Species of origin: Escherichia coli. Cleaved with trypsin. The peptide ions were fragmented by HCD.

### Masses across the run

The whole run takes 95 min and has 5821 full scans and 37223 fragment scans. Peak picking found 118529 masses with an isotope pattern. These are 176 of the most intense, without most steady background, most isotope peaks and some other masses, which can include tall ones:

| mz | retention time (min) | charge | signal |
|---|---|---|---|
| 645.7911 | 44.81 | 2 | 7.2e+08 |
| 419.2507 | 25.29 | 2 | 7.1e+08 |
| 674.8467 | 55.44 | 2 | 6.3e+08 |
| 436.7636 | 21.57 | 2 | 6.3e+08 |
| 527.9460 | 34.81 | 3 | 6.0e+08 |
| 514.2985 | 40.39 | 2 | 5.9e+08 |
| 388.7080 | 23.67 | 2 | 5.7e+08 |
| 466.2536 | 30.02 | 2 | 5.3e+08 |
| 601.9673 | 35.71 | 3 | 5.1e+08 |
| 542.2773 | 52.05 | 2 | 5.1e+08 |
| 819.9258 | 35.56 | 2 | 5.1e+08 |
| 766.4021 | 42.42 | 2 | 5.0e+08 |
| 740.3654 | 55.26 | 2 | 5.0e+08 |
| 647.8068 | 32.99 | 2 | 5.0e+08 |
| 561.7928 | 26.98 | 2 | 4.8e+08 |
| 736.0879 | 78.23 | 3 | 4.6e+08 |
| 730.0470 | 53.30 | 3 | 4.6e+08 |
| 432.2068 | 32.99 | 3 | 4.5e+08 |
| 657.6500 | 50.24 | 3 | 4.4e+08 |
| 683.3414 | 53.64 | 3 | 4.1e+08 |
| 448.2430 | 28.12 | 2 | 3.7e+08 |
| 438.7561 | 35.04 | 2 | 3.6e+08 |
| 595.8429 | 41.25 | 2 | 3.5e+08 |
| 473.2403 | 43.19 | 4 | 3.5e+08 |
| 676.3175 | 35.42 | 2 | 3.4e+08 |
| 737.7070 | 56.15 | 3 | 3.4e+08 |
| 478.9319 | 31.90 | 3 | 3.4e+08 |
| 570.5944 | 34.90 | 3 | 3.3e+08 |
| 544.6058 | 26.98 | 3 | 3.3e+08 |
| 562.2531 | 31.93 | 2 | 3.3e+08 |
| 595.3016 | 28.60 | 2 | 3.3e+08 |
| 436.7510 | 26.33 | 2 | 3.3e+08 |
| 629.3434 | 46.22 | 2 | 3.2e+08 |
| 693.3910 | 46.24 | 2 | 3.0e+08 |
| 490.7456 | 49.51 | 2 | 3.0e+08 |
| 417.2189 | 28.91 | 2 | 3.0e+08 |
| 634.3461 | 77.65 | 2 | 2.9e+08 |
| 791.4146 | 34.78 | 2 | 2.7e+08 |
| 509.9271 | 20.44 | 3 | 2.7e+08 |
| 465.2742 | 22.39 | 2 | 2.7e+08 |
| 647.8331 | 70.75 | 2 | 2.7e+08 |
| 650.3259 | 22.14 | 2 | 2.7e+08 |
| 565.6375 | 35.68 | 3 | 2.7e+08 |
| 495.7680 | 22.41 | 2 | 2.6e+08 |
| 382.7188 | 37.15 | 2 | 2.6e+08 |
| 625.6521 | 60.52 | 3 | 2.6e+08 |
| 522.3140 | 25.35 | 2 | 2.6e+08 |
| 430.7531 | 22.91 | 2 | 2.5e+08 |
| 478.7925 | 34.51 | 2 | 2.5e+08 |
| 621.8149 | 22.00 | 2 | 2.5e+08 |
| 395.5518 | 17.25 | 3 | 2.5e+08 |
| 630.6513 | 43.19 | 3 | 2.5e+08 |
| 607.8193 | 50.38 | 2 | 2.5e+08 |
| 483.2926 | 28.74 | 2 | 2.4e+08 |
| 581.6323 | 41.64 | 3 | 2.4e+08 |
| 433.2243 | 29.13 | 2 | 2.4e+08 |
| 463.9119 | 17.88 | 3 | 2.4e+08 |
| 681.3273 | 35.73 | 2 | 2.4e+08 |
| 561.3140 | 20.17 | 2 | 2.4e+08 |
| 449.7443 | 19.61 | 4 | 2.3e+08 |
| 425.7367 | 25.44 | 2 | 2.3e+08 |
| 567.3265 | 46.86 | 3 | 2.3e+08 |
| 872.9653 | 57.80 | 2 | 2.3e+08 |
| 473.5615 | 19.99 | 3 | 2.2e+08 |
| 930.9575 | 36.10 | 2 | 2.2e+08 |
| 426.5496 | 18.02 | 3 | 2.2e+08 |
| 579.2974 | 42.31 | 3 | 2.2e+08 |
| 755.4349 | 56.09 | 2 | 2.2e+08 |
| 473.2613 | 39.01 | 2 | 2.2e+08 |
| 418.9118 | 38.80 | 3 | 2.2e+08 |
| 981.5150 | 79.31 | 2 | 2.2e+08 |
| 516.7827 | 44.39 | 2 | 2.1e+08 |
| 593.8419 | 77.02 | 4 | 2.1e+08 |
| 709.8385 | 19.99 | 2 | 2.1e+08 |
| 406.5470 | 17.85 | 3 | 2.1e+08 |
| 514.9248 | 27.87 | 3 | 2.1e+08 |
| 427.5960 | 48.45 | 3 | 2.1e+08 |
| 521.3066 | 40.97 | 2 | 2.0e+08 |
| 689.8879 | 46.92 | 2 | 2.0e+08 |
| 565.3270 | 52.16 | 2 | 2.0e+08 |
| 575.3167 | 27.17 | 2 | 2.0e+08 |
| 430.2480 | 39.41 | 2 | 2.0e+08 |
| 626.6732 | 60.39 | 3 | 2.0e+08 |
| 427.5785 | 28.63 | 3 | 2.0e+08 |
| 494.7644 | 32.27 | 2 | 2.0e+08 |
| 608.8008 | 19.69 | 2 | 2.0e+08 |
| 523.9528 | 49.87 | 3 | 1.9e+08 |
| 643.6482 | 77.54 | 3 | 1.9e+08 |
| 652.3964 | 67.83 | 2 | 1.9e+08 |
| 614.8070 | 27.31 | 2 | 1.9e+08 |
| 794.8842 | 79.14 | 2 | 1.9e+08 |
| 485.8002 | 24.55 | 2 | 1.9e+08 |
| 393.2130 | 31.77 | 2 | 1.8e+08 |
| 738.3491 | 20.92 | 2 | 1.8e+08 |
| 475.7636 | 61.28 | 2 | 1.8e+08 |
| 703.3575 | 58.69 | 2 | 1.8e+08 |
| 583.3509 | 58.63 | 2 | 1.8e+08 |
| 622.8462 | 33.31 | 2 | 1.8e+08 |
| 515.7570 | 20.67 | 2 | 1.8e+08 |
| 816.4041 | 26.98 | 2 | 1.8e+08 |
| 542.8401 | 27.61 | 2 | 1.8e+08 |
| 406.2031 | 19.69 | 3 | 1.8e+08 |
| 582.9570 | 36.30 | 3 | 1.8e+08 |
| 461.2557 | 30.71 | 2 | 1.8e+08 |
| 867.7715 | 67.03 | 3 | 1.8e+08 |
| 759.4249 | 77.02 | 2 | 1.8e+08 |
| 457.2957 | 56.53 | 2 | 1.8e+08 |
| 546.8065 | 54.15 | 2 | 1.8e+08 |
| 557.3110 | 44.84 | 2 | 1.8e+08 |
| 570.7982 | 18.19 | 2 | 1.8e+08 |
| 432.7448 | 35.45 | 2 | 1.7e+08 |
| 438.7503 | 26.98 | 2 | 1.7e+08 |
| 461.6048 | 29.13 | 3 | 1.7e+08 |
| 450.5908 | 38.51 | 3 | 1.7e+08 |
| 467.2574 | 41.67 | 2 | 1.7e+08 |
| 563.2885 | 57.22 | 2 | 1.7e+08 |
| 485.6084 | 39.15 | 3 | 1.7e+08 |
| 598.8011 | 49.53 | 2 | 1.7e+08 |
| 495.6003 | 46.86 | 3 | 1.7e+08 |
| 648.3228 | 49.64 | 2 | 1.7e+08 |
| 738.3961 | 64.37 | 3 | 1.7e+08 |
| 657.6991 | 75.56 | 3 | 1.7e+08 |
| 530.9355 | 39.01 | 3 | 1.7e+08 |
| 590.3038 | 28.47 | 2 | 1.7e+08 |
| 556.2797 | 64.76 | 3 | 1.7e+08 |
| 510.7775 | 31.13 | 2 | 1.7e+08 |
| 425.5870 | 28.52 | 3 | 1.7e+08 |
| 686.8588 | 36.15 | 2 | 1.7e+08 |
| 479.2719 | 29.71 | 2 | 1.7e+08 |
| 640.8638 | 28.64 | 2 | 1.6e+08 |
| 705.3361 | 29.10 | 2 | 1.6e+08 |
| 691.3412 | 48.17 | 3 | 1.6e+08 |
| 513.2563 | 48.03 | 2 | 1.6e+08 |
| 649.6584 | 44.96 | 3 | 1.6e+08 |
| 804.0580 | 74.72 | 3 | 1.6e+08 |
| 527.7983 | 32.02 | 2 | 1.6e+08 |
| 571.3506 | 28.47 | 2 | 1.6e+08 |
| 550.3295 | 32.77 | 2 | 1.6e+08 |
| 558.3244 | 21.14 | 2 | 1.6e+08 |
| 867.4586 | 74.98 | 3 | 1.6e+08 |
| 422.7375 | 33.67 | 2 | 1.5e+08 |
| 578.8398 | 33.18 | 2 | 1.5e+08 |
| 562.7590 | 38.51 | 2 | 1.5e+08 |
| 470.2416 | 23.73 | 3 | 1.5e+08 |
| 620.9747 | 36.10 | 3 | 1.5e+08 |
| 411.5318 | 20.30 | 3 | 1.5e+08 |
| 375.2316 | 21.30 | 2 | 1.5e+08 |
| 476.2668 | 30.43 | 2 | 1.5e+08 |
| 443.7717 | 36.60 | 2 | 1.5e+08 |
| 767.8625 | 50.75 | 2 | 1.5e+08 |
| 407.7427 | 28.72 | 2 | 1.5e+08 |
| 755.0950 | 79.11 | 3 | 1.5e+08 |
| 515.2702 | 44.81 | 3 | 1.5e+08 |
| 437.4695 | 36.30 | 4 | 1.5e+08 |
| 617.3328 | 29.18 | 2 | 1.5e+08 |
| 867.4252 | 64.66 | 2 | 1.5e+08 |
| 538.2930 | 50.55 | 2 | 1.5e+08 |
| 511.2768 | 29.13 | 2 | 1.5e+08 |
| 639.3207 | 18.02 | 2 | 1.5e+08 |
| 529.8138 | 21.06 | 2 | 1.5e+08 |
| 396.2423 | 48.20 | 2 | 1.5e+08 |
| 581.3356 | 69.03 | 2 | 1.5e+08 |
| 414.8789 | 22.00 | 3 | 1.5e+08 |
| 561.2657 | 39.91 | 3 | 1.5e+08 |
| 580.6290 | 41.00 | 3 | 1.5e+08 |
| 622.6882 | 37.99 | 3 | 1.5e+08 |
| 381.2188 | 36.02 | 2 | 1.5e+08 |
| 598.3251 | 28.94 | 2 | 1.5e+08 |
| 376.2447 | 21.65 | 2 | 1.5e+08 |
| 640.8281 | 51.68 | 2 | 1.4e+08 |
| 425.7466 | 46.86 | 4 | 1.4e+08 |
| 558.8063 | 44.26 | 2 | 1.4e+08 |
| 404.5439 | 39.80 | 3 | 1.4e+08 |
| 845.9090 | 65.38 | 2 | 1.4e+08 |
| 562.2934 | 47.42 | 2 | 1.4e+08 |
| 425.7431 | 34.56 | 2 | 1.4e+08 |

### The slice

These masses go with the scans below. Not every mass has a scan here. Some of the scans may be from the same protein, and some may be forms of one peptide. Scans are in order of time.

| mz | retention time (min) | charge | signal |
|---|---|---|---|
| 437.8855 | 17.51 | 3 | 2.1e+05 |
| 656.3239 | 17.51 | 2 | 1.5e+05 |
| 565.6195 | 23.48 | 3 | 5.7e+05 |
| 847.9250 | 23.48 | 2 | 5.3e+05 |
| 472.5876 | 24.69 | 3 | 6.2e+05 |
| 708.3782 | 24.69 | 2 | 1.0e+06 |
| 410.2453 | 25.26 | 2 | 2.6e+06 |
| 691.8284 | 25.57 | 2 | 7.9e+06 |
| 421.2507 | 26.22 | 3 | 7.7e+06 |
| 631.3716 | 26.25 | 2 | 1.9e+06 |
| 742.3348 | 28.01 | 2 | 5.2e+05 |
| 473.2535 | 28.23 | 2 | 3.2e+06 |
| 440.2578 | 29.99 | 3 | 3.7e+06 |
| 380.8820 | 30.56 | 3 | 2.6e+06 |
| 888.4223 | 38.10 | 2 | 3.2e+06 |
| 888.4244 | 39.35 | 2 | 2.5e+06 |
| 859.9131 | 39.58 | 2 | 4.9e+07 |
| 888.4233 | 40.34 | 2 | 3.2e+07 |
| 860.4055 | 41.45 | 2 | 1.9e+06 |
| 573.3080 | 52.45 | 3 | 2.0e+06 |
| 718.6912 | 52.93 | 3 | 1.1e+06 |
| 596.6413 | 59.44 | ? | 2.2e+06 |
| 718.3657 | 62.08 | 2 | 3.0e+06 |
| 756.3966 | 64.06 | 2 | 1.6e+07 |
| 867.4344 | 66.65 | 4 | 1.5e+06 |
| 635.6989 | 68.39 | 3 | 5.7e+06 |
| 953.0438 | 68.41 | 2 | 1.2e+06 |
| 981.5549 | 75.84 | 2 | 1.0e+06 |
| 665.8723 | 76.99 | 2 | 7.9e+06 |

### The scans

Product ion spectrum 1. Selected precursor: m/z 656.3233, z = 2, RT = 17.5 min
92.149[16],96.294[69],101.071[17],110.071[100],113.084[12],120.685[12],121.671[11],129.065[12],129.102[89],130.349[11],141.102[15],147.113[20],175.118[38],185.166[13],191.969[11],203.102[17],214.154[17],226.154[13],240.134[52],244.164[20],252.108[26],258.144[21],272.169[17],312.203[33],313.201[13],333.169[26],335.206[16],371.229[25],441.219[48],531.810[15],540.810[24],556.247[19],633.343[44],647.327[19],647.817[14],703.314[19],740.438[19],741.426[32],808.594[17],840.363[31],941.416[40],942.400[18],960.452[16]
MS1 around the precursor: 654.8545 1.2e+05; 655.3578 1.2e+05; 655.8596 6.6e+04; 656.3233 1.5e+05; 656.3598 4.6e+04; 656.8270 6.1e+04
Candidate sequences:
  EKITHFDHER (0.99)
From: Catalase HPII (katE, P21179)
Assignments: 110.071 -> immonium H, 175.118 -> y1, 240.134 -> b2-18, 258.144 -> b2, 371.229 -> b3, 441.219 -> y3, 556.247 -> y4, 647.817 -> p-17(2+), 703.314 -> y5, 840.363 -> y6, 941.416 -> y7

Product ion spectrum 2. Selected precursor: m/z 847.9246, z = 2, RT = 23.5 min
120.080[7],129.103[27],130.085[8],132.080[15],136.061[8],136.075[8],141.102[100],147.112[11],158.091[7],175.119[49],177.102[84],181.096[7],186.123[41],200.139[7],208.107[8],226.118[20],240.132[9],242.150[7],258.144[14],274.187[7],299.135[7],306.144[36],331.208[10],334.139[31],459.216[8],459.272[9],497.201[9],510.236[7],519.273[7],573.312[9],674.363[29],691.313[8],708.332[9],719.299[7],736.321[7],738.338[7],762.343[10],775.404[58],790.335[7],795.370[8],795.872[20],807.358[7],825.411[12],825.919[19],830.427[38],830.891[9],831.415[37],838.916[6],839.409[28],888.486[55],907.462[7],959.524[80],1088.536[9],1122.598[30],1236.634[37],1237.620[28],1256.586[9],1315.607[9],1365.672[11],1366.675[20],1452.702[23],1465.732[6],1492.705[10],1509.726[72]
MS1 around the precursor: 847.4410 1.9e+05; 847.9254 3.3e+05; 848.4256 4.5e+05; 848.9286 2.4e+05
Candidate sequences:
  [Carbamidomethyl]-KGSENYALTTNQGVR (0.85)
From: Catalase HPII (katE, P21179)
Assignments: 136.075 -> immonium Y, 158.091 -> y1-17, 175.119 -> y1, 186.123 -> b1, 226.118 -> b2-17, 274.187 -> y2, 331.208 -> y3, 459.216 -> b4, 459.272 -> y4, 573.312 -> y5, 674.363 -> y6, 708.332 -> a6, 719.299 -> b6-17, 736.321 -> b6, 775.404 -> y7, 790.335 -> b7-17, 807.358 -> b7, 838.916 -> p-18(2+), 839.409 -> p-17(2+), 888.486 -> y8, 959.524 -> y9, 1122.598 -> y10, 1236.634 -> y11, 1365.672 -> y12, 1452.702 -> y13, 1492.705 -> y14-17, 1509.726 -> y14

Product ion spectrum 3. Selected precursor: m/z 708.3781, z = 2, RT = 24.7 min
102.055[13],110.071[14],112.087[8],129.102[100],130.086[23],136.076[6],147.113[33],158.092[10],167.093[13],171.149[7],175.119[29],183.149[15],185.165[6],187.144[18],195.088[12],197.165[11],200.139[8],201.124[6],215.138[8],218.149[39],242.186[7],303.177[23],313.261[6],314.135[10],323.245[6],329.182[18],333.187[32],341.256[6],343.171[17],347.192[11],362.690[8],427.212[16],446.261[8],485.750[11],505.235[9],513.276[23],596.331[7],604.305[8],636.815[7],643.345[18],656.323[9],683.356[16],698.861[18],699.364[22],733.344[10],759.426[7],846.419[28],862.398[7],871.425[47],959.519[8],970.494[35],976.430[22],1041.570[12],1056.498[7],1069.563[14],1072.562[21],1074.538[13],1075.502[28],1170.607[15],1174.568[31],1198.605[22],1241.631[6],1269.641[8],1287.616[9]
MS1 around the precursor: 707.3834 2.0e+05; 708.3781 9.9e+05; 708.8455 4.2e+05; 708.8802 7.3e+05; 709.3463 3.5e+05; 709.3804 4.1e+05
Candidate sequences:
  KIVVNEEVGDTGR (0.99)
From: Formate dehydrogenase, cytochrome b556(fdo) subunit (fdoI, P0AEL2)
Assignments: 102.055 -> immonium E, 112.087 -> immonium R-17, 158.092 -> y1-17, 175.119 -> y1, 242.186 -> b2, 313.261 -> a3, 323.245 -> b3-18, 333.187 -> y3, 341.256 -> b3, 505.235 -> y5, 604.305 -> y6, 733.344 -> y7, 976.430 -> y9, 1075.502 -> y10, 1174.568 -> y11, 1241.631 -> b12, 1269.641 -> y12-18

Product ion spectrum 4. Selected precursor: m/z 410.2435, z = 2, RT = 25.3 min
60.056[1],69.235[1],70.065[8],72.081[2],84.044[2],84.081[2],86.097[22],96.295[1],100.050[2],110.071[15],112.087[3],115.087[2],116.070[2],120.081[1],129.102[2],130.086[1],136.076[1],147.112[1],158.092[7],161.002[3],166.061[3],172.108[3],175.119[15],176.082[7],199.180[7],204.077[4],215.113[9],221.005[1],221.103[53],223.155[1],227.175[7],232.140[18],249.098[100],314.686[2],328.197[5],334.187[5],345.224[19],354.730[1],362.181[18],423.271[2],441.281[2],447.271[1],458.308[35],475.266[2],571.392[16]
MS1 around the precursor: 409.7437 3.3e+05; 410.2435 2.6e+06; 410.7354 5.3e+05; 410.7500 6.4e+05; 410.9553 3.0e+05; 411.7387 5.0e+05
Candidate sequences:
  M[Oxidation]TLLAVR (0.95)
From: Ferric enterobactin transport ATP-binding protein (ECs_1697, Q8X585)
Assignments: 72.081 -> immonium V, 86.097 -> immonium L/I, 112.087 -> immonium R-17, 158.092 -> y1-17, 175.119 -> y1, 328.197 -> y3-17, 345.224 -> y3, 441.281 -> y4-17, 458.308 -> y4, 571.392 -> y5

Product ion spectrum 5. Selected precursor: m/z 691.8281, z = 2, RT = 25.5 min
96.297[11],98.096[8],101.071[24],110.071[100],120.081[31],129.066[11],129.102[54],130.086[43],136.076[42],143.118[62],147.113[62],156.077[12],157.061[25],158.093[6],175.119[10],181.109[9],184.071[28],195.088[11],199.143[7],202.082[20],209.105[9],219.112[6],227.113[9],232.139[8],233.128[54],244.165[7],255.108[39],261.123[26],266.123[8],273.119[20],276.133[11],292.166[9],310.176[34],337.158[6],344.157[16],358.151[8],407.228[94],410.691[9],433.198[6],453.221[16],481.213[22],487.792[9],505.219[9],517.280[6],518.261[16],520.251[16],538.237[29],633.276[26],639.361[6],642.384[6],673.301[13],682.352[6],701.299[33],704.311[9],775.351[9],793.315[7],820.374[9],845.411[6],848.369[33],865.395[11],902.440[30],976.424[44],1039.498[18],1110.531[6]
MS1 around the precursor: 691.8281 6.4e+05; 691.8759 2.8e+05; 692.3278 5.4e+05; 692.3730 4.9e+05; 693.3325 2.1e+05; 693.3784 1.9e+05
Candidate sequences:
  [Carbamidomethyl]-GSAAHGYFQPYK (0.75)
From: Catalase HPII (katE, P21179), if the peptide is right
Assignments: 101.071 -> immonium Q, 110.071 -> immonium H, 120.081 -> immonium F, 129.102 -> y1-18, 130.086 -> y1-17, 136.076 -> immonium Y, 147.113 -> y1, 181.109 -> AH-28 internal, 184.071 -> b2-18, 195.088 -> HG internal, 202.082 -> b2, 209.105 -> AH internal, 233.128 -> PY-28 internal, 255.108 -> b3-18, 261.123 -> PY internal, 266.123 -> AHG internal, 273.119 -> b3, 276.133 -> FQ internal, 292.166 -> y2-18, 310.176 -> y2, 337.158 -> AAHG internal, 344.157 -> b4, 358.151 -> HGY internal, 407.228 -> y3, 453.221 -> a5, 481.213 -> b5, 505.219 -> HGYF internal, 518.261 -> y4-17, 520.251 -> y8(2+), 538.237 -> b6, 673.301 -> a7, 682.352 -> y5, 701.299 -> b7, 820.374 -> a8, 845.411 -> y6, 848.369 -> b8, 902.440 -> y7, 976.424 -> b9, 1039.498 -> y8, 1110.531 -> y9

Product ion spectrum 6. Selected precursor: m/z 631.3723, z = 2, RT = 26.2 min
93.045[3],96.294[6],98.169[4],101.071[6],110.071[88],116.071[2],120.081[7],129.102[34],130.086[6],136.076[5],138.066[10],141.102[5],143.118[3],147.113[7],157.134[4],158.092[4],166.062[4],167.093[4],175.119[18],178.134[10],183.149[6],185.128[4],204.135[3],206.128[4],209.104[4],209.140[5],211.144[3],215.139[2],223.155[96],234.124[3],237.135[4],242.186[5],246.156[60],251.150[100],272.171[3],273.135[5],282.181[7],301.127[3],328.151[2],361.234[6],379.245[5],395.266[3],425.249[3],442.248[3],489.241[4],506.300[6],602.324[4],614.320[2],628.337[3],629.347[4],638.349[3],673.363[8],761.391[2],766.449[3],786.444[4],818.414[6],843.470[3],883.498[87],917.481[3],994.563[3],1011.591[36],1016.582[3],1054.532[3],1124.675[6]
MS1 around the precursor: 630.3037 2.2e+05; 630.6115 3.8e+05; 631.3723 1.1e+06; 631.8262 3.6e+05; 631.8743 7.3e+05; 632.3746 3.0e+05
Candidate sequences:
  HLKPIALAGDAR (0.99)
From: Catalase HPII (katE, P21179)
Assignments: 110.071 -> immonium H, 157.134 -> IA-28 internal, 158.092 -> y1-17, 175.119 -> y1, 183.149 -> PI-28 internal, 185.128 -> IA internal, 211.144 -> PI internal, 223.155 -> a2, 242.186 -> LK internal, 246.156 -> y2, 251.150 -> b2, 282.181 -> PIA internal, 361.234 -> b3-18, 379.245 -> b3, 395.266 -> PIAL internal, 442.248 -> y9(2+), 489.241 -> y5, 506.300 -> y10(2+), 602.324 -> y6, 673.363 -> y7, 786.444 -> y8, 883.498 -> y9, 994.563 -> y10-17, 1011.591 -> y10, 1016.582 -> b10, 1124.675 -> y11

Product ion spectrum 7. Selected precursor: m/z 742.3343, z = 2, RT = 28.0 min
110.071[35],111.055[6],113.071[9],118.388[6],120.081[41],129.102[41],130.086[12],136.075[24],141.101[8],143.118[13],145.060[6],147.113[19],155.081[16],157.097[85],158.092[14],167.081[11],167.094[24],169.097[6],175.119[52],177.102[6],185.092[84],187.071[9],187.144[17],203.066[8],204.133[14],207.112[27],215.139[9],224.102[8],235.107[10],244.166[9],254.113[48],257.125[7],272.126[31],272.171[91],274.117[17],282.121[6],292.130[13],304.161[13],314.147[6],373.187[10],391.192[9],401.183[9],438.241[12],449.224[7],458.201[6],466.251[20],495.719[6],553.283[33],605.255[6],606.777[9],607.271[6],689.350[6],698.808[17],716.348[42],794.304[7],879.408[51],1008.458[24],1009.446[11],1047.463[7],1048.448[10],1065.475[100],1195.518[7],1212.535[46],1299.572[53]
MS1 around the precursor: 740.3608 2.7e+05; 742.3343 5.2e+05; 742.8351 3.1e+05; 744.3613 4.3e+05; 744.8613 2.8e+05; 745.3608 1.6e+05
Candidate sequences:
  SPSFGEYYSH[Carbamidomethyl]PR (0.90)
From: Catalase HPII (katE, P21179)
Assignments: 110.071 -> immonium H, 120.081 -> immonium F, 136.075 -> immonium Y, 157.097 -> a2, 158.092 -> y1-17, 167.081 -> b2-18, 175.119 -> y1, 185.092 -> b2, 187.071 -> GE internal, 207.112 -> SF-28 internal, 235.107 -> SF internal, 254.113 -> b3-18, 272.126 -> b3, 272.171 -> y2, 274.117 -> SFG-18 internal, 282.121 -> SH[Carbamidomethyl] internal, 292.130 -> SFG internal, 401.183 -> b4-18, 449.224 -> y3-17, 458.201 -> b5-18, 466.251 -> y3, 495.719 -> y7-18(2+), 553.283 -> y4, 605.255 -> b6, 606.777 -> y9(2+), 716.348 -> y5, 879.408 -> y6, 1008.458 -> y7, 1047.463 -> y8-18, 1048.448 -> y8-17, 1065.475 -> y8, 1195.518 -> y9-17, 1212.535 -> y9, 1299.572 -> y10

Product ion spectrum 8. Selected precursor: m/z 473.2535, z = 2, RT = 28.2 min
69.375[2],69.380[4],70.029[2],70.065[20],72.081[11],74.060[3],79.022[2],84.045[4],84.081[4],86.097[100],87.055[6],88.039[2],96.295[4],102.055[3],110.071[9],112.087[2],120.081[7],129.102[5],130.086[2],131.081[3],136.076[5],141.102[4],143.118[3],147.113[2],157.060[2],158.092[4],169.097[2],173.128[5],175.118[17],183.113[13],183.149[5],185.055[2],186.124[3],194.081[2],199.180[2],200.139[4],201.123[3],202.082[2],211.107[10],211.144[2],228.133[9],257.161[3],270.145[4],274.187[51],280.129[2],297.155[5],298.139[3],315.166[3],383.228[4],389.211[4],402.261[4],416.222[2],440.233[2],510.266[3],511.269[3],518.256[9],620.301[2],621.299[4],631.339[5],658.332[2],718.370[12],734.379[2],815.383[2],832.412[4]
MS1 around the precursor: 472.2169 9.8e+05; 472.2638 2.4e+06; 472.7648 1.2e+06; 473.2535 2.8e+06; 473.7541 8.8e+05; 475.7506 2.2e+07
Candidate sequences:
  LNSLEDVR (0.99)
From: Catalase HPII (katE, P21179)
Assignments: 72.081 -> immonium V, 84.045 -> immonium E-18, 86.097 -> immonium L/I, 87.055 -> immonium N, 88.039 -> immonium D, 102.055 -> immonium E, 112.087 -> immonium R-17, 158.092 -> y1-17, 173.128 -> SL-28 internal, 175.118 -> y1, 183.113 -> SL-18 internal, 200.139 -> a2, 201.123 -> SL internal, 202.082 -> NS internal, 211.107 -> b2-17, 228.133 -> b2, 257.161 -> y2-17, 274.187 -> y2, 297.155 -> b3-18, 298.139 -> b3-17, 315.166 -> b3, 389.211 -> y3, 518.256 -> y4, 631.339 -> y5, 718.370 -> y6, 815.383 -> y7-17, 832.412 -> y7

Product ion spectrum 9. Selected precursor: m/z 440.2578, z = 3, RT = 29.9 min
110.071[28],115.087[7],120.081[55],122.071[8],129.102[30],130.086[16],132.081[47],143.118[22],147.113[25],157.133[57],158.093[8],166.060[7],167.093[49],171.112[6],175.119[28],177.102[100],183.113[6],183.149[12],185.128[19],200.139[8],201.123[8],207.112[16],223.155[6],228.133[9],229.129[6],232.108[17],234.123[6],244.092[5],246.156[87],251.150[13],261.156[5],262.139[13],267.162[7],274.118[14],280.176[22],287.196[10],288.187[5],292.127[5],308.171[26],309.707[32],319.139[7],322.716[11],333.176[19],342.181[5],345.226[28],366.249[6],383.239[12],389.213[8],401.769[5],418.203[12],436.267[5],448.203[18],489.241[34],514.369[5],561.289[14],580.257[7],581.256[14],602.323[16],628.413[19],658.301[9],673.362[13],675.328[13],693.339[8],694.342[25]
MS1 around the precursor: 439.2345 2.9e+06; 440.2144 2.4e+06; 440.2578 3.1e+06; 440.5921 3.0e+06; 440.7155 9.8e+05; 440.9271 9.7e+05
Candidate sequences:
  H[Carbamidomethyl]LKPIALAGDAR (0.30)
  [Carbamidomethyl]-HLKPIALAGDAR (0.20)
  HLK[Carbamidomethyl]PIALAGDAR (0.20)
The doubt is over which residue is modified.
From: Catalase HPII (katE, P21179), if the peptide is right
Assignments (best match): 110.071 -> immonium H, 158.093 -> y1-17, 167.093 -> a1, 175.119 -> y1, 229.129 -> y2-17, 244.092 -> AGD internal, 246.156 -> y2, 267.162 -> b4(2+), 280.176 -> a2, 308.171 -> b2, 418.203 -> y4, 436.267 -> b3, 489.241 -> y5, 602.323 -> y6, 673.362 -> y7

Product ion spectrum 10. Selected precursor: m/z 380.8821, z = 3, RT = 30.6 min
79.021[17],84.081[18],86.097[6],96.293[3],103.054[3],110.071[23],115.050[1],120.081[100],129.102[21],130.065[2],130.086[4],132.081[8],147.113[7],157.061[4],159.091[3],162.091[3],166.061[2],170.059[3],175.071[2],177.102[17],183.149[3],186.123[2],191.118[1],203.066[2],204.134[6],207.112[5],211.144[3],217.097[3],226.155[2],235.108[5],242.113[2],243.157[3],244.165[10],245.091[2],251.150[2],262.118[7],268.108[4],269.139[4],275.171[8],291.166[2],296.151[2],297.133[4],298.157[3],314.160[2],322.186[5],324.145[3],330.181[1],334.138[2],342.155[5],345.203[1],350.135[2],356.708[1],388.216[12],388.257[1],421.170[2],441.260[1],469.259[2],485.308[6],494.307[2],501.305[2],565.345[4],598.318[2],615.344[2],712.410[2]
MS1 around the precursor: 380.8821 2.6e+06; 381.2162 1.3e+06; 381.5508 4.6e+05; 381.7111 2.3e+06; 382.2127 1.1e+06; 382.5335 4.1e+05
Candidate sequences:
  [Carbamidomethyl]-FHWKPLAGK (0.45)
  FH[Carbamidomethyl]WKPLAGK (0.30)
The doubt is over which residue is modified.
From: Catalase HPII (katE, P21179), if the peptide is right
Assignments (best match): 84.081 -> immonium K-17, 86.097 -> immonium L/I, 110.071 -> immonium H, 120.081 -> immonium F, 129.102 -> y1-18, 130.086 -> y1-17, 147.113 -> y1, 159.091 -> immonium W, 177.102 -> a1, 183.149 -> PL-28 internal, 186.123 -> y2-18, 204.134 -> y2, 211.144 -> PL internal, 226.155 -> KP internal, 243.157 -> y5(2+), 275.171 -> y3, 314.160 -> a2, 324.145 -> b2-18, 342.155 -> b2, 388.257 -> y4, 469.259 -> b7(2+), 485.308 -> y5

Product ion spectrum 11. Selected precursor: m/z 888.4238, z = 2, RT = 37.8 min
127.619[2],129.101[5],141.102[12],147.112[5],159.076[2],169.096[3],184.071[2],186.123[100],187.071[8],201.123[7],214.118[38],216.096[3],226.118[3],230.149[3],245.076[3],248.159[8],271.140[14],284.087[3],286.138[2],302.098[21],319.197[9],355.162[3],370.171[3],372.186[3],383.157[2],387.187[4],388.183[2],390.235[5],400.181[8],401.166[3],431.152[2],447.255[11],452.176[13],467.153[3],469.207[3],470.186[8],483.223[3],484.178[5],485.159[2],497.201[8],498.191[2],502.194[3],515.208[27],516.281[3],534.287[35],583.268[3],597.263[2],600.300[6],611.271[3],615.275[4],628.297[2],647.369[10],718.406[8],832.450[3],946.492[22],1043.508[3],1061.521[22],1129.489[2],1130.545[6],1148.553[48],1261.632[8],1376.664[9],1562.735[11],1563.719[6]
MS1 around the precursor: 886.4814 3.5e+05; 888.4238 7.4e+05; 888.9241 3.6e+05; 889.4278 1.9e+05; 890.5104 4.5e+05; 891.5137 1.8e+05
Candidate sequences:
  [Carbamidomethyl]-GVGEDISDGGNAISGAATK (0.40)
From: Entericidin B (ecnB, P0ADB9), if the peptide is right
Assignments: 129.101 -> y1-18, 147.112 -> y1, 159.076 -> GE-28 internal, 186.123 -> a2, 187.071 -> GE internal, 201.123 -> IS internal, 214.118 -> b2, 216.096 -> SGA internal, 230.149 -> y2-18, 245.076 -> ED internal, 248.159 -> y2, 271.140 -> b3, 284.087 -> GED-18 internal, 286.138 -> VGE internal, 302.098 -> GED internal, 319.197 -> y3, 372.186 -> a4, 390.235 -> y4, 400.181 -> b4, 401.166 -> VGED internal, 447.255 -> y5, 497.201 -> b5-18, 515.208 -> b5, 516.281 -> y6-18, 534.287 -> y6, 600.300 -> a6, 628.297 -> b6, 647.369 -> y7, 718.406 -> y8, 832.450 -> y9, 946.492 -> y11, 1043.508 -> y12-18, 1061.521 -> y12, 1130.545 -> y13-18, 1148.553 -> y13, 1261.632 -> y14, 1376.664 -> y15, 1562.735 -> y17

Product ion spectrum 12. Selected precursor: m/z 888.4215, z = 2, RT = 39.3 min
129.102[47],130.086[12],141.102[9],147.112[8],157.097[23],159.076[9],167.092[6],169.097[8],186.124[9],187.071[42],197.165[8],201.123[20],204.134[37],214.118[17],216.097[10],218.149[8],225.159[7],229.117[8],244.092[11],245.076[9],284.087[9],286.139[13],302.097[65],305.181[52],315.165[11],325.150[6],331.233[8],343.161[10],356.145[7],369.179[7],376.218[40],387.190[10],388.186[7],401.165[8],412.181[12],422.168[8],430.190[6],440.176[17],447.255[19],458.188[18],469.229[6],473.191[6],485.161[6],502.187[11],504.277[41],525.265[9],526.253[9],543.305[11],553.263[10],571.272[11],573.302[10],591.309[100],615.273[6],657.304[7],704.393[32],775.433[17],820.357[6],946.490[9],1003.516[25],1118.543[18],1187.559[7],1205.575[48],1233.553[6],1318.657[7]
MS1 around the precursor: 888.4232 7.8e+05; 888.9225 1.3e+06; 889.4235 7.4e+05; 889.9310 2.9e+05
Candidate sequences: unknown

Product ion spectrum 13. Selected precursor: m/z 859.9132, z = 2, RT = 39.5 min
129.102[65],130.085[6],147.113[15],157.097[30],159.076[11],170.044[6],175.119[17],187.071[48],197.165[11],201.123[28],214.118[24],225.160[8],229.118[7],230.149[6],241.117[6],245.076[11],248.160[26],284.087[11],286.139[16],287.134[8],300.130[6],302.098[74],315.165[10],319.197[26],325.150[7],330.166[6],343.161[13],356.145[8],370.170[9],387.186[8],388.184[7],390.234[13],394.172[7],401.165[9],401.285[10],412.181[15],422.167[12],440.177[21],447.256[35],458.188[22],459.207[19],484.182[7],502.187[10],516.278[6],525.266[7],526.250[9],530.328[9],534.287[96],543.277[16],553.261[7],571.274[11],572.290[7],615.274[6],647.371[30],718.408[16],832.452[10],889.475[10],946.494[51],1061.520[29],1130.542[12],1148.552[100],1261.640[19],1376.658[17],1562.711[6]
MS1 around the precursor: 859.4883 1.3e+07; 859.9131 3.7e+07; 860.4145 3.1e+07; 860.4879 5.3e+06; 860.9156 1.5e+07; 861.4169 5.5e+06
Candidate sequences:
  GVGEDISDGGNAISGAATK (0.99)
From: Entericidin B (ecnB, P0ADB9)
Assignments: 129.102 -> a2, 130.085 -> y1-17, 147.113 -> y1, 157.097 -> b2, 159.076 -> GE-28 internal, 187.071 -> GE internal, 201.123 -> IS internal, 214.118 -> b3, 229.118 -> DI internal, 230.149 -> y2-18, 245.076 -> ED internal, 248.160 -> y2, 284.087 -> GED-18 internal, 286.139 -> VGE internal, 287.134 -> SGAA internal, 300.130 -> GGNA internal, 302.098 -> GED internal, 315.165 -> a4, 319.197 -> y3, 325.150 -> b4-18, 343.161 -> b4, 390.234 -> y4, 401.165 -> VGED internal, 440.177 -> b5-18, 447.256 -> y5, 458.188 -> b5, 516.278 -> y6-18, 534.287 -> y6, 543.277 -> a6, 553.261 -> b6-18, 571.274 -> b6, 647.371 -> y7, 718.408 -> y8, 832.452 -> y9, 889.475 -> y10, 946.494 -> y11, 1061.520 -> y12, 1130.542 -> y13-18, 1148.552 -> y13, 1261.640 -> y14, 1376.658 -> y15

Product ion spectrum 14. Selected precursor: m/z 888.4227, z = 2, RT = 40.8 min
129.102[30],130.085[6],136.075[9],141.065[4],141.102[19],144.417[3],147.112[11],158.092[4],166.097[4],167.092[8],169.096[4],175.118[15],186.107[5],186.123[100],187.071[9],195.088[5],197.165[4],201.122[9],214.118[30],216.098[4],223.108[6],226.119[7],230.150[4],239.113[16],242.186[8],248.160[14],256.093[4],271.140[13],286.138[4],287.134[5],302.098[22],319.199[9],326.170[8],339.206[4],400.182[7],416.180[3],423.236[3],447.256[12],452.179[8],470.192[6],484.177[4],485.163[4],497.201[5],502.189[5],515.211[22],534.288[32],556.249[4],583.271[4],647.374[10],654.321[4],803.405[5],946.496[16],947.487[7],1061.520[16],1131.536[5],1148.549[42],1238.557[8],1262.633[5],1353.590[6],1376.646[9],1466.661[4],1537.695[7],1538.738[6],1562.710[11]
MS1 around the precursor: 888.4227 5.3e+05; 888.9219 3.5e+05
Compared with scan 13, the neutral mass is about 57.02 Da heavier. Recurring here: scan 13's y3, y5, y6, y7, y11, y12, y13 and y15. Moved by the same mass: that scan's b2 to 214.118, b3 to 271.140, b4 to 400.182, b5 to 515.211.
Candidate sequences:
  [Carbamidomethyl]-GVGEDISDGGNAISGAATK (0.70)
From: Entericidin B (ecnB, P0ADB9), if the peptide is right
Assignments: 129.102 -> y1-18, 130.085 -> y1-17, 147.112 -> y1, 186.123 -> a2, 187.071 -> GE internal, 201.122 -> IS internal, 214.118 -> b2, 216.098 -> SGA internal, 230.150 -> y2-18, 248.160 -> y2, 271.140 -> b3, 286.138 -> VGE internal, 287.134 -> SGAA internal, 302.098 -> GED internal, 319.199 -> y3, 400.182 -> b4, 447.256 -> y5, 497.201 -> b5-18, 515.211 -> b5, 534.288 -> y6, 647.374 -> y7, 946.496 -> y11, 1061.520 -> y12, 1131.536 -> y13-17, 1148.549 -> y13, 1376.646 -> y15, 1562.710 -> y17

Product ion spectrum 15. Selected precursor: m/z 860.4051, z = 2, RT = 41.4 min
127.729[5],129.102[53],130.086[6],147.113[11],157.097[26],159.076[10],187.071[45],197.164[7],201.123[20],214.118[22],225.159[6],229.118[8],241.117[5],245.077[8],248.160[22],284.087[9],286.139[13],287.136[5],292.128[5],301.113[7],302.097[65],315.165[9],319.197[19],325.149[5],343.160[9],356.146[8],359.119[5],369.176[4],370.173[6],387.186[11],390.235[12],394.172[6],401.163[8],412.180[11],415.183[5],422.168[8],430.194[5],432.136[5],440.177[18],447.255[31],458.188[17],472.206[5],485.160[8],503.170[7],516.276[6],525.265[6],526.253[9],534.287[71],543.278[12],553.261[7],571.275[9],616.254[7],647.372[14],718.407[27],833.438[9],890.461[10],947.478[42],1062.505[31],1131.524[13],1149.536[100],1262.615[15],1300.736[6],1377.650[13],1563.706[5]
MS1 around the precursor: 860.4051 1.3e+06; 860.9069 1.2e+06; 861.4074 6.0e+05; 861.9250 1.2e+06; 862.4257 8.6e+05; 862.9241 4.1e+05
Against scan 13, this peptide measures about 0.98 Da heavier. Recurring here: scan 13's y1, y2, y3, y4, y5, y6, y7 and y8. Shifted by that mass: scan 13's y9 to 833.438, y10 to 890.461, y11 to 947.478, y12 to 1062.505, y13 to 1149.536.
Candidate sequences:
  GVGEDISDGGN[Deamidated]AISGAATK (0.99)
From: Entericidin B (ecnB, P0ADB9)
Assignments: 129.102 -> a2, 130.086 -> y1-17, 147.113 -> y1, 157.097 -> b2, 159.076 -> GE-28 internal, 187.071 -> GE internal, 201.123 -> IS internal, 214.118 -> b3, 229.118 -> DI internal, 245.077 -> ED internal, 248.160 -> y2, 284.087 -> GED-18 internal, 286.139 -> VGE internal, 287.136 -> SGAA internal, 301.113 -> GGN[Deamidated]A internal, 302.097 -> GED internal, 315.165 -> a4, 319.197 -> y3, 325.149 -> b4-18, 343.160 -> b4, 387.186 -> N[Deamidated]AIS internal, 390.235 -> y4, 401.163 -> VGED internal, 415.183 -> GEDI internal, 430.194 -> a5, 440.177 -> b5-18, 447.255 -> y5, 458.188 -> b5, 516.276 -> y6-18, 534.287 -> y6, 543.278 -> a6, 553.261 -> b6-18, 571.275 -> b6, 647.372 -> y7, 718.407 -> y8, 833.438 -> y9, 890.461 -> y10, 947.478 -> y11, 1062.505 -> y12, 1131.524 -> y13-18, 1149.536 -> y13, 1262.615 -> y14, 1377.650 -> y15, 1563.706 -> y17

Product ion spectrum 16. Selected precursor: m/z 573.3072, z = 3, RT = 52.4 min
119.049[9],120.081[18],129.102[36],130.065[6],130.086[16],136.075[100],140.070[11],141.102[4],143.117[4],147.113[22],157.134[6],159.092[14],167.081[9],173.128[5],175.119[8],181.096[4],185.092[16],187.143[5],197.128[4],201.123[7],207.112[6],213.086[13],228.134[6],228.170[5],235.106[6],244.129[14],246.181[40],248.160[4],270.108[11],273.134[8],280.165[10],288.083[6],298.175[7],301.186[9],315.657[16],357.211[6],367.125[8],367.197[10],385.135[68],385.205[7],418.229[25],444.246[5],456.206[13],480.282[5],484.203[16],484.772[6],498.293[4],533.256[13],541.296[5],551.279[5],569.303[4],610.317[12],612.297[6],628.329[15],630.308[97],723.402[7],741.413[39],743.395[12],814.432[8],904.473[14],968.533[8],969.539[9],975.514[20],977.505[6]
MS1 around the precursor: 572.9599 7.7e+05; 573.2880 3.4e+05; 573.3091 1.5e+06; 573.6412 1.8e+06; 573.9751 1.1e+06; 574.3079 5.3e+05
Candidate sequences:
  KDPSLSLYAIPDGDVK (0.99)
From: Catalase HPII (katE, P21179)
Assignments: 129.102 -> y1-18, 130.086 -> y1-17, 136.075 -> immonium Y, 147.113 -> y1, 167.081 -> PS-18 internal, 173.128 -> SL-28 internal, 185.092 -> PS internal, 201.123 -> SL internal, 207.112 -> YA-28 internal, 213.086 -> DP internal, 228.170 -> y2-18, 235.106 -> YA internal, 244.129 -> b2, 246.181 -> y2, 270.108 -> PDG internal, 280.165 -> PSL-18 internal, 288.083 -> DGD internal, 298.175 -> PSL internal, 315.657 -> y6(2+), 385.135 -> PDGD internal, 385.205 -> PSLS internal, 418.229 -> y4, 484.203 -> PDGDV internal, 498.293 -> PSLSL internal, 533.256 -> y5, 541.296 -> b5, 610.317 -> b6-18, 612.297 -> y6-18, 628.329 -> b6, 630.308 -> y6, 723.402 -> b7-18, 741.413 -> b7, 743.395 -> y7, 814.432 -> y8, 904.473 -> b8, 975.514 -> b9

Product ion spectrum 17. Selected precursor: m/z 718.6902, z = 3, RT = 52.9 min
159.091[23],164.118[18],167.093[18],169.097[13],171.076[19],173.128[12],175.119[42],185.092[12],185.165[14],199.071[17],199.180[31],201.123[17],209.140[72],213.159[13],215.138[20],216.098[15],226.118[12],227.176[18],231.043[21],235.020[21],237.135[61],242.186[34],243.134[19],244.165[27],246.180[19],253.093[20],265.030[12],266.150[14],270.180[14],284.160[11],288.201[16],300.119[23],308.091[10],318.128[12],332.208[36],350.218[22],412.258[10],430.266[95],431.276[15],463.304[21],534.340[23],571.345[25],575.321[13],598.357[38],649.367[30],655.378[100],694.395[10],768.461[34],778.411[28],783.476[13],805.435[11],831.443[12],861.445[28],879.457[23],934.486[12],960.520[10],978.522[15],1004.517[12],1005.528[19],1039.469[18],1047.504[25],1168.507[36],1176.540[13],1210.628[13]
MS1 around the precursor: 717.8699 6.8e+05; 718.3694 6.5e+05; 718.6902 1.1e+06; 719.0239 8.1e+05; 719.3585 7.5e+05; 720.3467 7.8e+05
Candidate sequences: no peptide assigned

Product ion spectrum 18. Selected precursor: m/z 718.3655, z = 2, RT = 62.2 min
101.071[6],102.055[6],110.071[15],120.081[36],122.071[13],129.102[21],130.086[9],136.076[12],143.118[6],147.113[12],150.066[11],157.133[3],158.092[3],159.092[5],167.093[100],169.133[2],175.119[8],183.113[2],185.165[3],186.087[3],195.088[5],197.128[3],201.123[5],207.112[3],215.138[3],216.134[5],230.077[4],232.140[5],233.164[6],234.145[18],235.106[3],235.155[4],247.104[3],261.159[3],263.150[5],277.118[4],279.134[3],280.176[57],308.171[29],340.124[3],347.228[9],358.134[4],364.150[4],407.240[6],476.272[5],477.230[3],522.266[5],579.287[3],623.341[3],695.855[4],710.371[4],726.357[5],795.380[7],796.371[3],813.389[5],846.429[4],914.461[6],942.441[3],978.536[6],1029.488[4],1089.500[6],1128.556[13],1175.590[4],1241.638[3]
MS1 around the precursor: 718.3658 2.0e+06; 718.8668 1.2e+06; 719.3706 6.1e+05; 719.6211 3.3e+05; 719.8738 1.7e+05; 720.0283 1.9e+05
Candidate sequences:
  H[Carbamidomethyl]IVDGFSFELSK (0.50)
  [Carbamidomethyl]-HIVDGFSFELSK (0.40)
The doubt is over which residue is modified.
From: Catalase HPII (katE, P21179)
Assignments (best match): 102.055 -> immonium E, 110.071 -> immonium H, 120.081 -> immonium F, 129.102 -> y1-18, 130.086 -> y1-17, 147.113 -> y1, 167.093 -> a1, 183.113 -> LS-18 internal, 201.123 -> LS internal, 207.112 -> FS-28 internal, 216.134 -> y2-18, 234.145 -> y2, 235.106 -> FS internal, 277.118 -> FE internal, 280.176 -> a2, 308.171 -> b2, 347.228 -> y3, 364.150 -> SFE internal, 407.240 -> b3, 476.272 -> y4, 477.230 -> SFEL internal, 522.266 -> b4, 579.287 -> b5, 623.341 -> y5, 710.371 -> y6, 726.357 -> b6, 795.380 -> b7-18, 813.389 -> b7, 914.461 -> y8, 942.441 -> b8-18, 1029.488 -> y9, 1089.500 -> b9, 1128.556 -> y10, 1241.638 -> y11

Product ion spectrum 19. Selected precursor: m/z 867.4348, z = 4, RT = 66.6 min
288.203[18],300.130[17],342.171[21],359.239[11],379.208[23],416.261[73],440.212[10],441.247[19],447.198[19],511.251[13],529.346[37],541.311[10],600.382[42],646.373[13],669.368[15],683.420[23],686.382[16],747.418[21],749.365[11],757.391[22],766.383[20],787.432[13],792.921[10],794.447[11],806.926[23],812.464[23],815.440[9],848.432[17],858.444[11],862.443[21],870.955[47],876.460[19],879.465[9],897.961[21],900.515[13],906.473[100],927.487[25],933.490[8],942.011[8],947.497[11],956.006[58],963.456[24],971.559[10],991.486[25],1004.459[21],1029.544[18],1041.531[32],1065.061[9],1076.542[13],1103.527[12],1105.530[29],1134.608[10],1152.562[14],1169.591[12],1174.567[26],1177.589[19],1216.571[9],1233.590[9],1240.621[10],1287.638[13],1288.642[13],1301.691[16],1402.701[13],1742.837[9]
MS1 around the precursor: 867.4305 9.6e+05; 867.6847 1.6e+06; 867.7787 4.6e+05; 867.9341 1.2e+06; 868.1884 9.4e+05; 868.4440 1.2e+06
Candidate sequences: unassigned
Some peaks fit a peptide that may have been co-isolated: IVEFIEKPDQPQTLDSDIMAVGR (3+), giving 646.373 -> y6, 848.432 -> y8, 963.456 -> y9, 1076.542 -> y10, 1177.589 -> y11, 1402.701 -> y13, 1742.837 -> y16

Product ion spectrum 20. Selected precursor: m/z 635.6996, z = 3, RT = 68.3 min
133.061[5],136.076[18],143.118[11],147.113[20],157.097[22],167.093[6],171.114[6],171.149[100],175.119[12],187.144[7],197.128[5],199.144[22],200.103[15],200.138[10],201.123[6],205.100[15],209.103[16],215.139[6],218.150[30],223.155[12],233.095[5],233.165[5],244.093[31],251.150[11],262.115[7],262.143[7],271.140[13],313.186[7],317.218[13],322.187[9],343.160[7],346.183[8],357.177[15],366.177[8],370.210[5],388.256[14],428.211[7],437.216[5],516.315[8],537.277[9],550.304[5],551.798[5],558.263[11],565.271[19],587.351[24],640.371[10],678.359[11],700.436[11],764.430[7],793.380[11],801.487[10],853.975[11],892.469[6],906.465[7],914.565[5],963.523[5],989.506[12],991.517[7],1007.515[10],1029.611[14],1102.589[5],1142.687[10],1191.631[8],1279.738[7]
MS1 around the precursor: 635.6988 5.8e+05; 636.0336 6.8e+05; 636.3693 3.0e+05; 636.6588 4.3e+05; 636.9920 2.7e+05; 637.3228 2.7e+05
Candidate sequences:
  VVDQLAHIDLTLAQAVAK (0.99)
From: Catalase HPII (katE, P21179)
Assignments: 143.118 -> AV-28 internal, 147.113 -> y1, 171.114 -> AV internal, 171.149 -> a2, 187.144 -> LT-28 internal, 197.128 -> LT-18 internal, 199.144 -> b2, 200.103 -> AQ internal, 200.138 -> y2-18, 201.123 -> y2-17, 209.103 -> AH internal, 215.139 -> LT internal, 218.150 -> y2, 223.155 -> HI-28 internal, 244.093 -> DQ internal, 251.150 -> HI internal, 271.140 -> AQA internal, 313.186 -> QLA internal, 317.218 -> y3, 322.187 -> LAH internal, 343.160 -> VDQ internal, 357.177 -> DQL internal, 366.177 -> HID internal, 370.210 -> AQAV internal, 388.256 -> y4, 428.211 -> DQLA internal, 437.216 -> AHID internal, 516.315 -> y5, 587.351 -> y6, 640.371 -> y12(2+), 700.436 -> y7, 801.487 -> y8, 853.975 -> y16(2+), 914.565 -> y9, 963.523 -> a9, 991.517 -> b9, 1142.687 -> y11, 1279.738 -> y12

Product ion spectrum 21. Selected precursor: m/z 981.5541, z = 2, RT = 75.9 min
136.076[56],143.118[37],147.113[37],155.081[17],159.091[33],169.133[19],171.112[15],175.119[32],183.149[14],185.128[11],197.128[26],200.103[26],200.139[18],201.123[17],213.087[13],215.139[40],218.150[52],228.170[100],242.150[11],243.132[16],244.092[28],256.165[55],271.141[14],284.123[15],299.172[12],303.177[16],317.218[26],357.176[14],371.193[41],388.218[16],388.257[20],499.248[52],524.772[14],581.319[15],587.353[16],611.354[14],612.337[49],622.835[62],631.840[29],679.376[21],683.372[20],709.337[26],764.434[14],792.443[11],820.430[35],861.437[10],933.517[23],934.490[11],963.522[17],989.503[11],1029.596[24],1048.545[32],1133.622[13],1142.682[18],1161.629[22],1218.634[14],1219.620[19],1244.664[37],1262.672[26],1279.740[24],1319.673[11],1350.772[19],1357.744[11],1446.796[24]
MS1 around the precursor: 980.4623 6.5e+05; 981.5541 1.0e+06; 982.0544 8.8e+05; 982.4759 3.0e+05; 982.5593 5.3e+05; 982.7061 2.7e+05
Against scan 20, this peptide measures about 57.02 Da heavier. Recurring here: scan 20's y1, y2, y3, y4, y6, y11 and y12. Shifted by that mass: scan 20's b2 to 256.165, b9 to 1048.545.
Candidate sequences:
  [Carbamidomethyl]-VVDQLAHIDLTLAQAVAK (0.75)
From: Catalase HPII (katE, P21179), if the peptide is right
Assignments: 143.118 -> AV-28 internal, 147.113 -> y1, 171.112 -> AV internal, 185.128 -> LA internal, 197.128 -> LT-18 internal, 200.103 -> AQ internal, 200.139 -> y2-18, 201.123 -> y2-17, 215.139 -> LT internal, 218.150 -> y2, 228.170 -> a2, 242.150 -> QL internal, 244.092 -> DQ internal, 256.165 -> b2, 271.141 -> AQA internal, 299.172 -> QAV internal, 317.218 -> y3, 357.176 -> DQL internal, 371.193 -> b3, 388.257 -> y4, 499.248 -> b4, 524.772 -> b9(2+), 581.319 -> b10(2+), 587.353 -> y6, 612.337 -> b5, 622.835 -> b11-18(2+), 631.840 -> b11(2+), 679.376 -> b12-18(2+), 683.372 -> b6, 820.430 -> b7, 933.517 -> b8, 1029.596 -> y10, 1048.545 -> b9, 1142.682 -> y11, 1161.629 -> b10, 1244.664 -> b11-18, 1262.672 -> b11, 1279.740 -> y12, 1350.772 -> y13, 1357.744 -> b12-18, 1446.796 -> b13

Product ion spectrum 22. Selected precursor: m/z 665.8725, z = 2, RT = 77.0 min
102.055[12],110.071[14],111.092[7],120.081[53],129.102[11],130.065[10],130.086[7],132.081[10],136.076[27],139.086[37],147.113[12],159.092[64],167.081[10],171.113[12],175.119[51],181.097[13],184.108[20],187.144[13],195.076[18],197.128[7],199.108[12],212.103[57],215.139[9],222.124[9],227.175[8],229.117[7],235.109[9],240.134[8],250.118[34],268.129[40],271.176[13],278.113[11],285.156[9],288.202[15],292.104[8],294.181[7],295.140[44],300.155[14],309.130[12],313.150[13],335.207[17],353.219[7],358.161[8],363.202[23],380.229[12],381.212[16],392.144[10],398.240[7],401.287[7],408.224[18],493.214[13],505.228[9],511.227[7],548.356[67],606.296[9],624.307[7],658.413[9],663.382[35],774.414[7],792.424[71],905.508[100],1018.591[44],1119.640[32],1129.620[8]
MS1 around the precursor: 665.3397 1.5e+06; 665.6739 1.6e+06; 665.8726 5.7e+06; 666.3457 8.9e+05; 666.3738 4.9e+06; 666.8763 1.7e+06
Candidate sequences:
  [Carbamidomethyl]-GPTLLEDFILR (0.70)
From: Catalase HPII (katE, P21179), if the peptide is right
Assignments: 102.055 -> immonium E, 120.081 -> immonium F, 171.113 -> PT-28 internal, 175.119 -> y1, 181.097 -> PT-18 internal, 184.108 -> a2, 187.144 -> TL-28 internal, 197.128 -> TL-18 internal, 199.108 -> PT internal, 212.103 -> b2, 215.139 -> TL internal, 227.175 -> LL internal, 271.176 -> y2-17, 285.156 -> a3, 288.202 -> y2, 295.140 -> b3-18, 313.150 -> b3, 358.161 -> LED internal, 392.144 -> EDF internal, 401.287 -> y3, 408.224 -> b4-18, 505.228 -> LEDF internal, 548.356 -> y4, 663.382 -> y5, 774.414 -> y6-18, 792.424 -> y6, 905.508 -> y7, 1018.591 -> y8, 1119.640 -> y9

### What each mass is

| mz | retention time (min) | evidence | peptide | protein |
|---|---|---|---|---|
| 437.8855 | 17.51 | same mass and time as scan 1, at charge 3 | EKITHFDHER | katE |
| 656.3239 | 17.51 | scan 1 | EKITHFDHER | katE |
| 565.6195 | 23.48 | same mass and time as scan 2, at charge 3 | [Carbamidomethyl]-KGSENYALTTNQGVR | katE |
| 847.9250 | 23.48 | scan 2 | [Carbamidomethyl]-KGSENYALTTNQGVR | katE |
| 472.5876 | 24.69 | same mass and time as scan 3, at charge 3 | KIVVNEEVGDTGR | fdoI |
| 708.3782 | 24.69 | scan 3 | KIVVNEEVGDTGR | fdoI |
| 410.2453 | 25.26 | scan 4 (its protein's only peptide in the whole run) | M[Oxidation]TLLAVR | Ferric enterobactin transport ATP-binding protein (Q8X585) (rests on one peptide) |
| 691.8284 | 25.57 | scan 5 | [Carbamidomethyl]-GSAAHGYFQPYK (uncertain) | katE, if the peptide is right |
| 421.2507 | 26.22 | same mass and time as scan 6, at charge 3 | HLKPIALAGDAR | katE |
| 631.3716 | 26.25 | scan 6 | HLKPIALAGDAR | katE |
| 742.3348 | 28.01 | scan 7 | SPSFGEYYSH[Carbamidomethyl]PR | katE |
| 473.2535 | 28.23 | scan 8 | LNSLEDVR | katE |
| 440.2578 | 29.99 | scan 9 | H[Carbamidomethyl]LKPIALAGDAR (only a guess) | katE, if the peptide is right |
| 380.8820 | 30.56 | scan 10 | [Carbamidomethyl]-FHWKPLAGK (only a guess) | katE, if the peptide is right |
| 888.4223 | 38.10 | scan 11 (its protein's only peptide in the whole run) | [Carbamidomethyl]-GVGEDISDGGNAISGAATK (only a guess) | ecnB, if the peptide is right (rests on one peptide) |
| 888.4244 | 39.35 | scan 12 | unassigned | - |
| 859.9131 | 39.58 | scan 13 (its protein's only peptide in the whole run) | GVGEDISDGGNAISGAATK | ecnB (rests on one peptide) |
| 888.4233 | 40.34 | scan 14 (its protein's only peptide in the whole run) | [Carbamidomethyl]-GVGEDISDGGNAISGAATK (uncertain) | ecnB, if the peptide is right (rests on one peptide) |
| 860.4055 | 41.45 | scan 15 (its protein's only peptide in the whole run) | GVGEDISDGGN[Deamidated]AISGAATK | ecnB (rests on one peptide) |
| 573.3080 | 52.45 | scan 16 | KDPSLSLYAIPDGDVK | katE |
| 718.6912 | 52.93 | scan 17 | unassigned | - |
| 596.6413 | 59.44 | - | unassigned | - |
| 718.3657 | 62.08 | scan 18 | H[Carbamidomethyl]IVDGFSFELSK (site uncertain) | katE |
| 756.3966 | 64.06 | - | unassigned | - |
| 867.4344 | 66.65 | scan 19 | unassigned | - |
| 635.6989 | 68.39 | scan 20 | VVDQLAHIDLTLAQAVAK | katE |
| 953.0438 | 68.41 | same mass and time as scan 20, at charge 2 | VVDQLAHIDLTLAQAVAK | katE |
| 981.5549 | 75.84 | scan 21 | [Carbamidomethyl]-VVDQLAHIDLTLAQAVAK (uncertain) | katE, if the peptide is right |
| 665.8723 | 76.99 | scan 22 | [Carbamidomethyl]-GPTLLEDFILR (uncertain) | katE, if the peptide is right |

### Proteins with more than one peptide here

- Scans 1, 2, 6, 7, 8, 16, 18 and 20: 8 peptides of Catalase HPII (katE, P21179). These scans cover residues 65-87, 112-121, 498-509, 522-533, 543-560, 584-599 and 691-702 of its 753 residues. Scans 5, 9, 10, 21 and 22 may belong here too.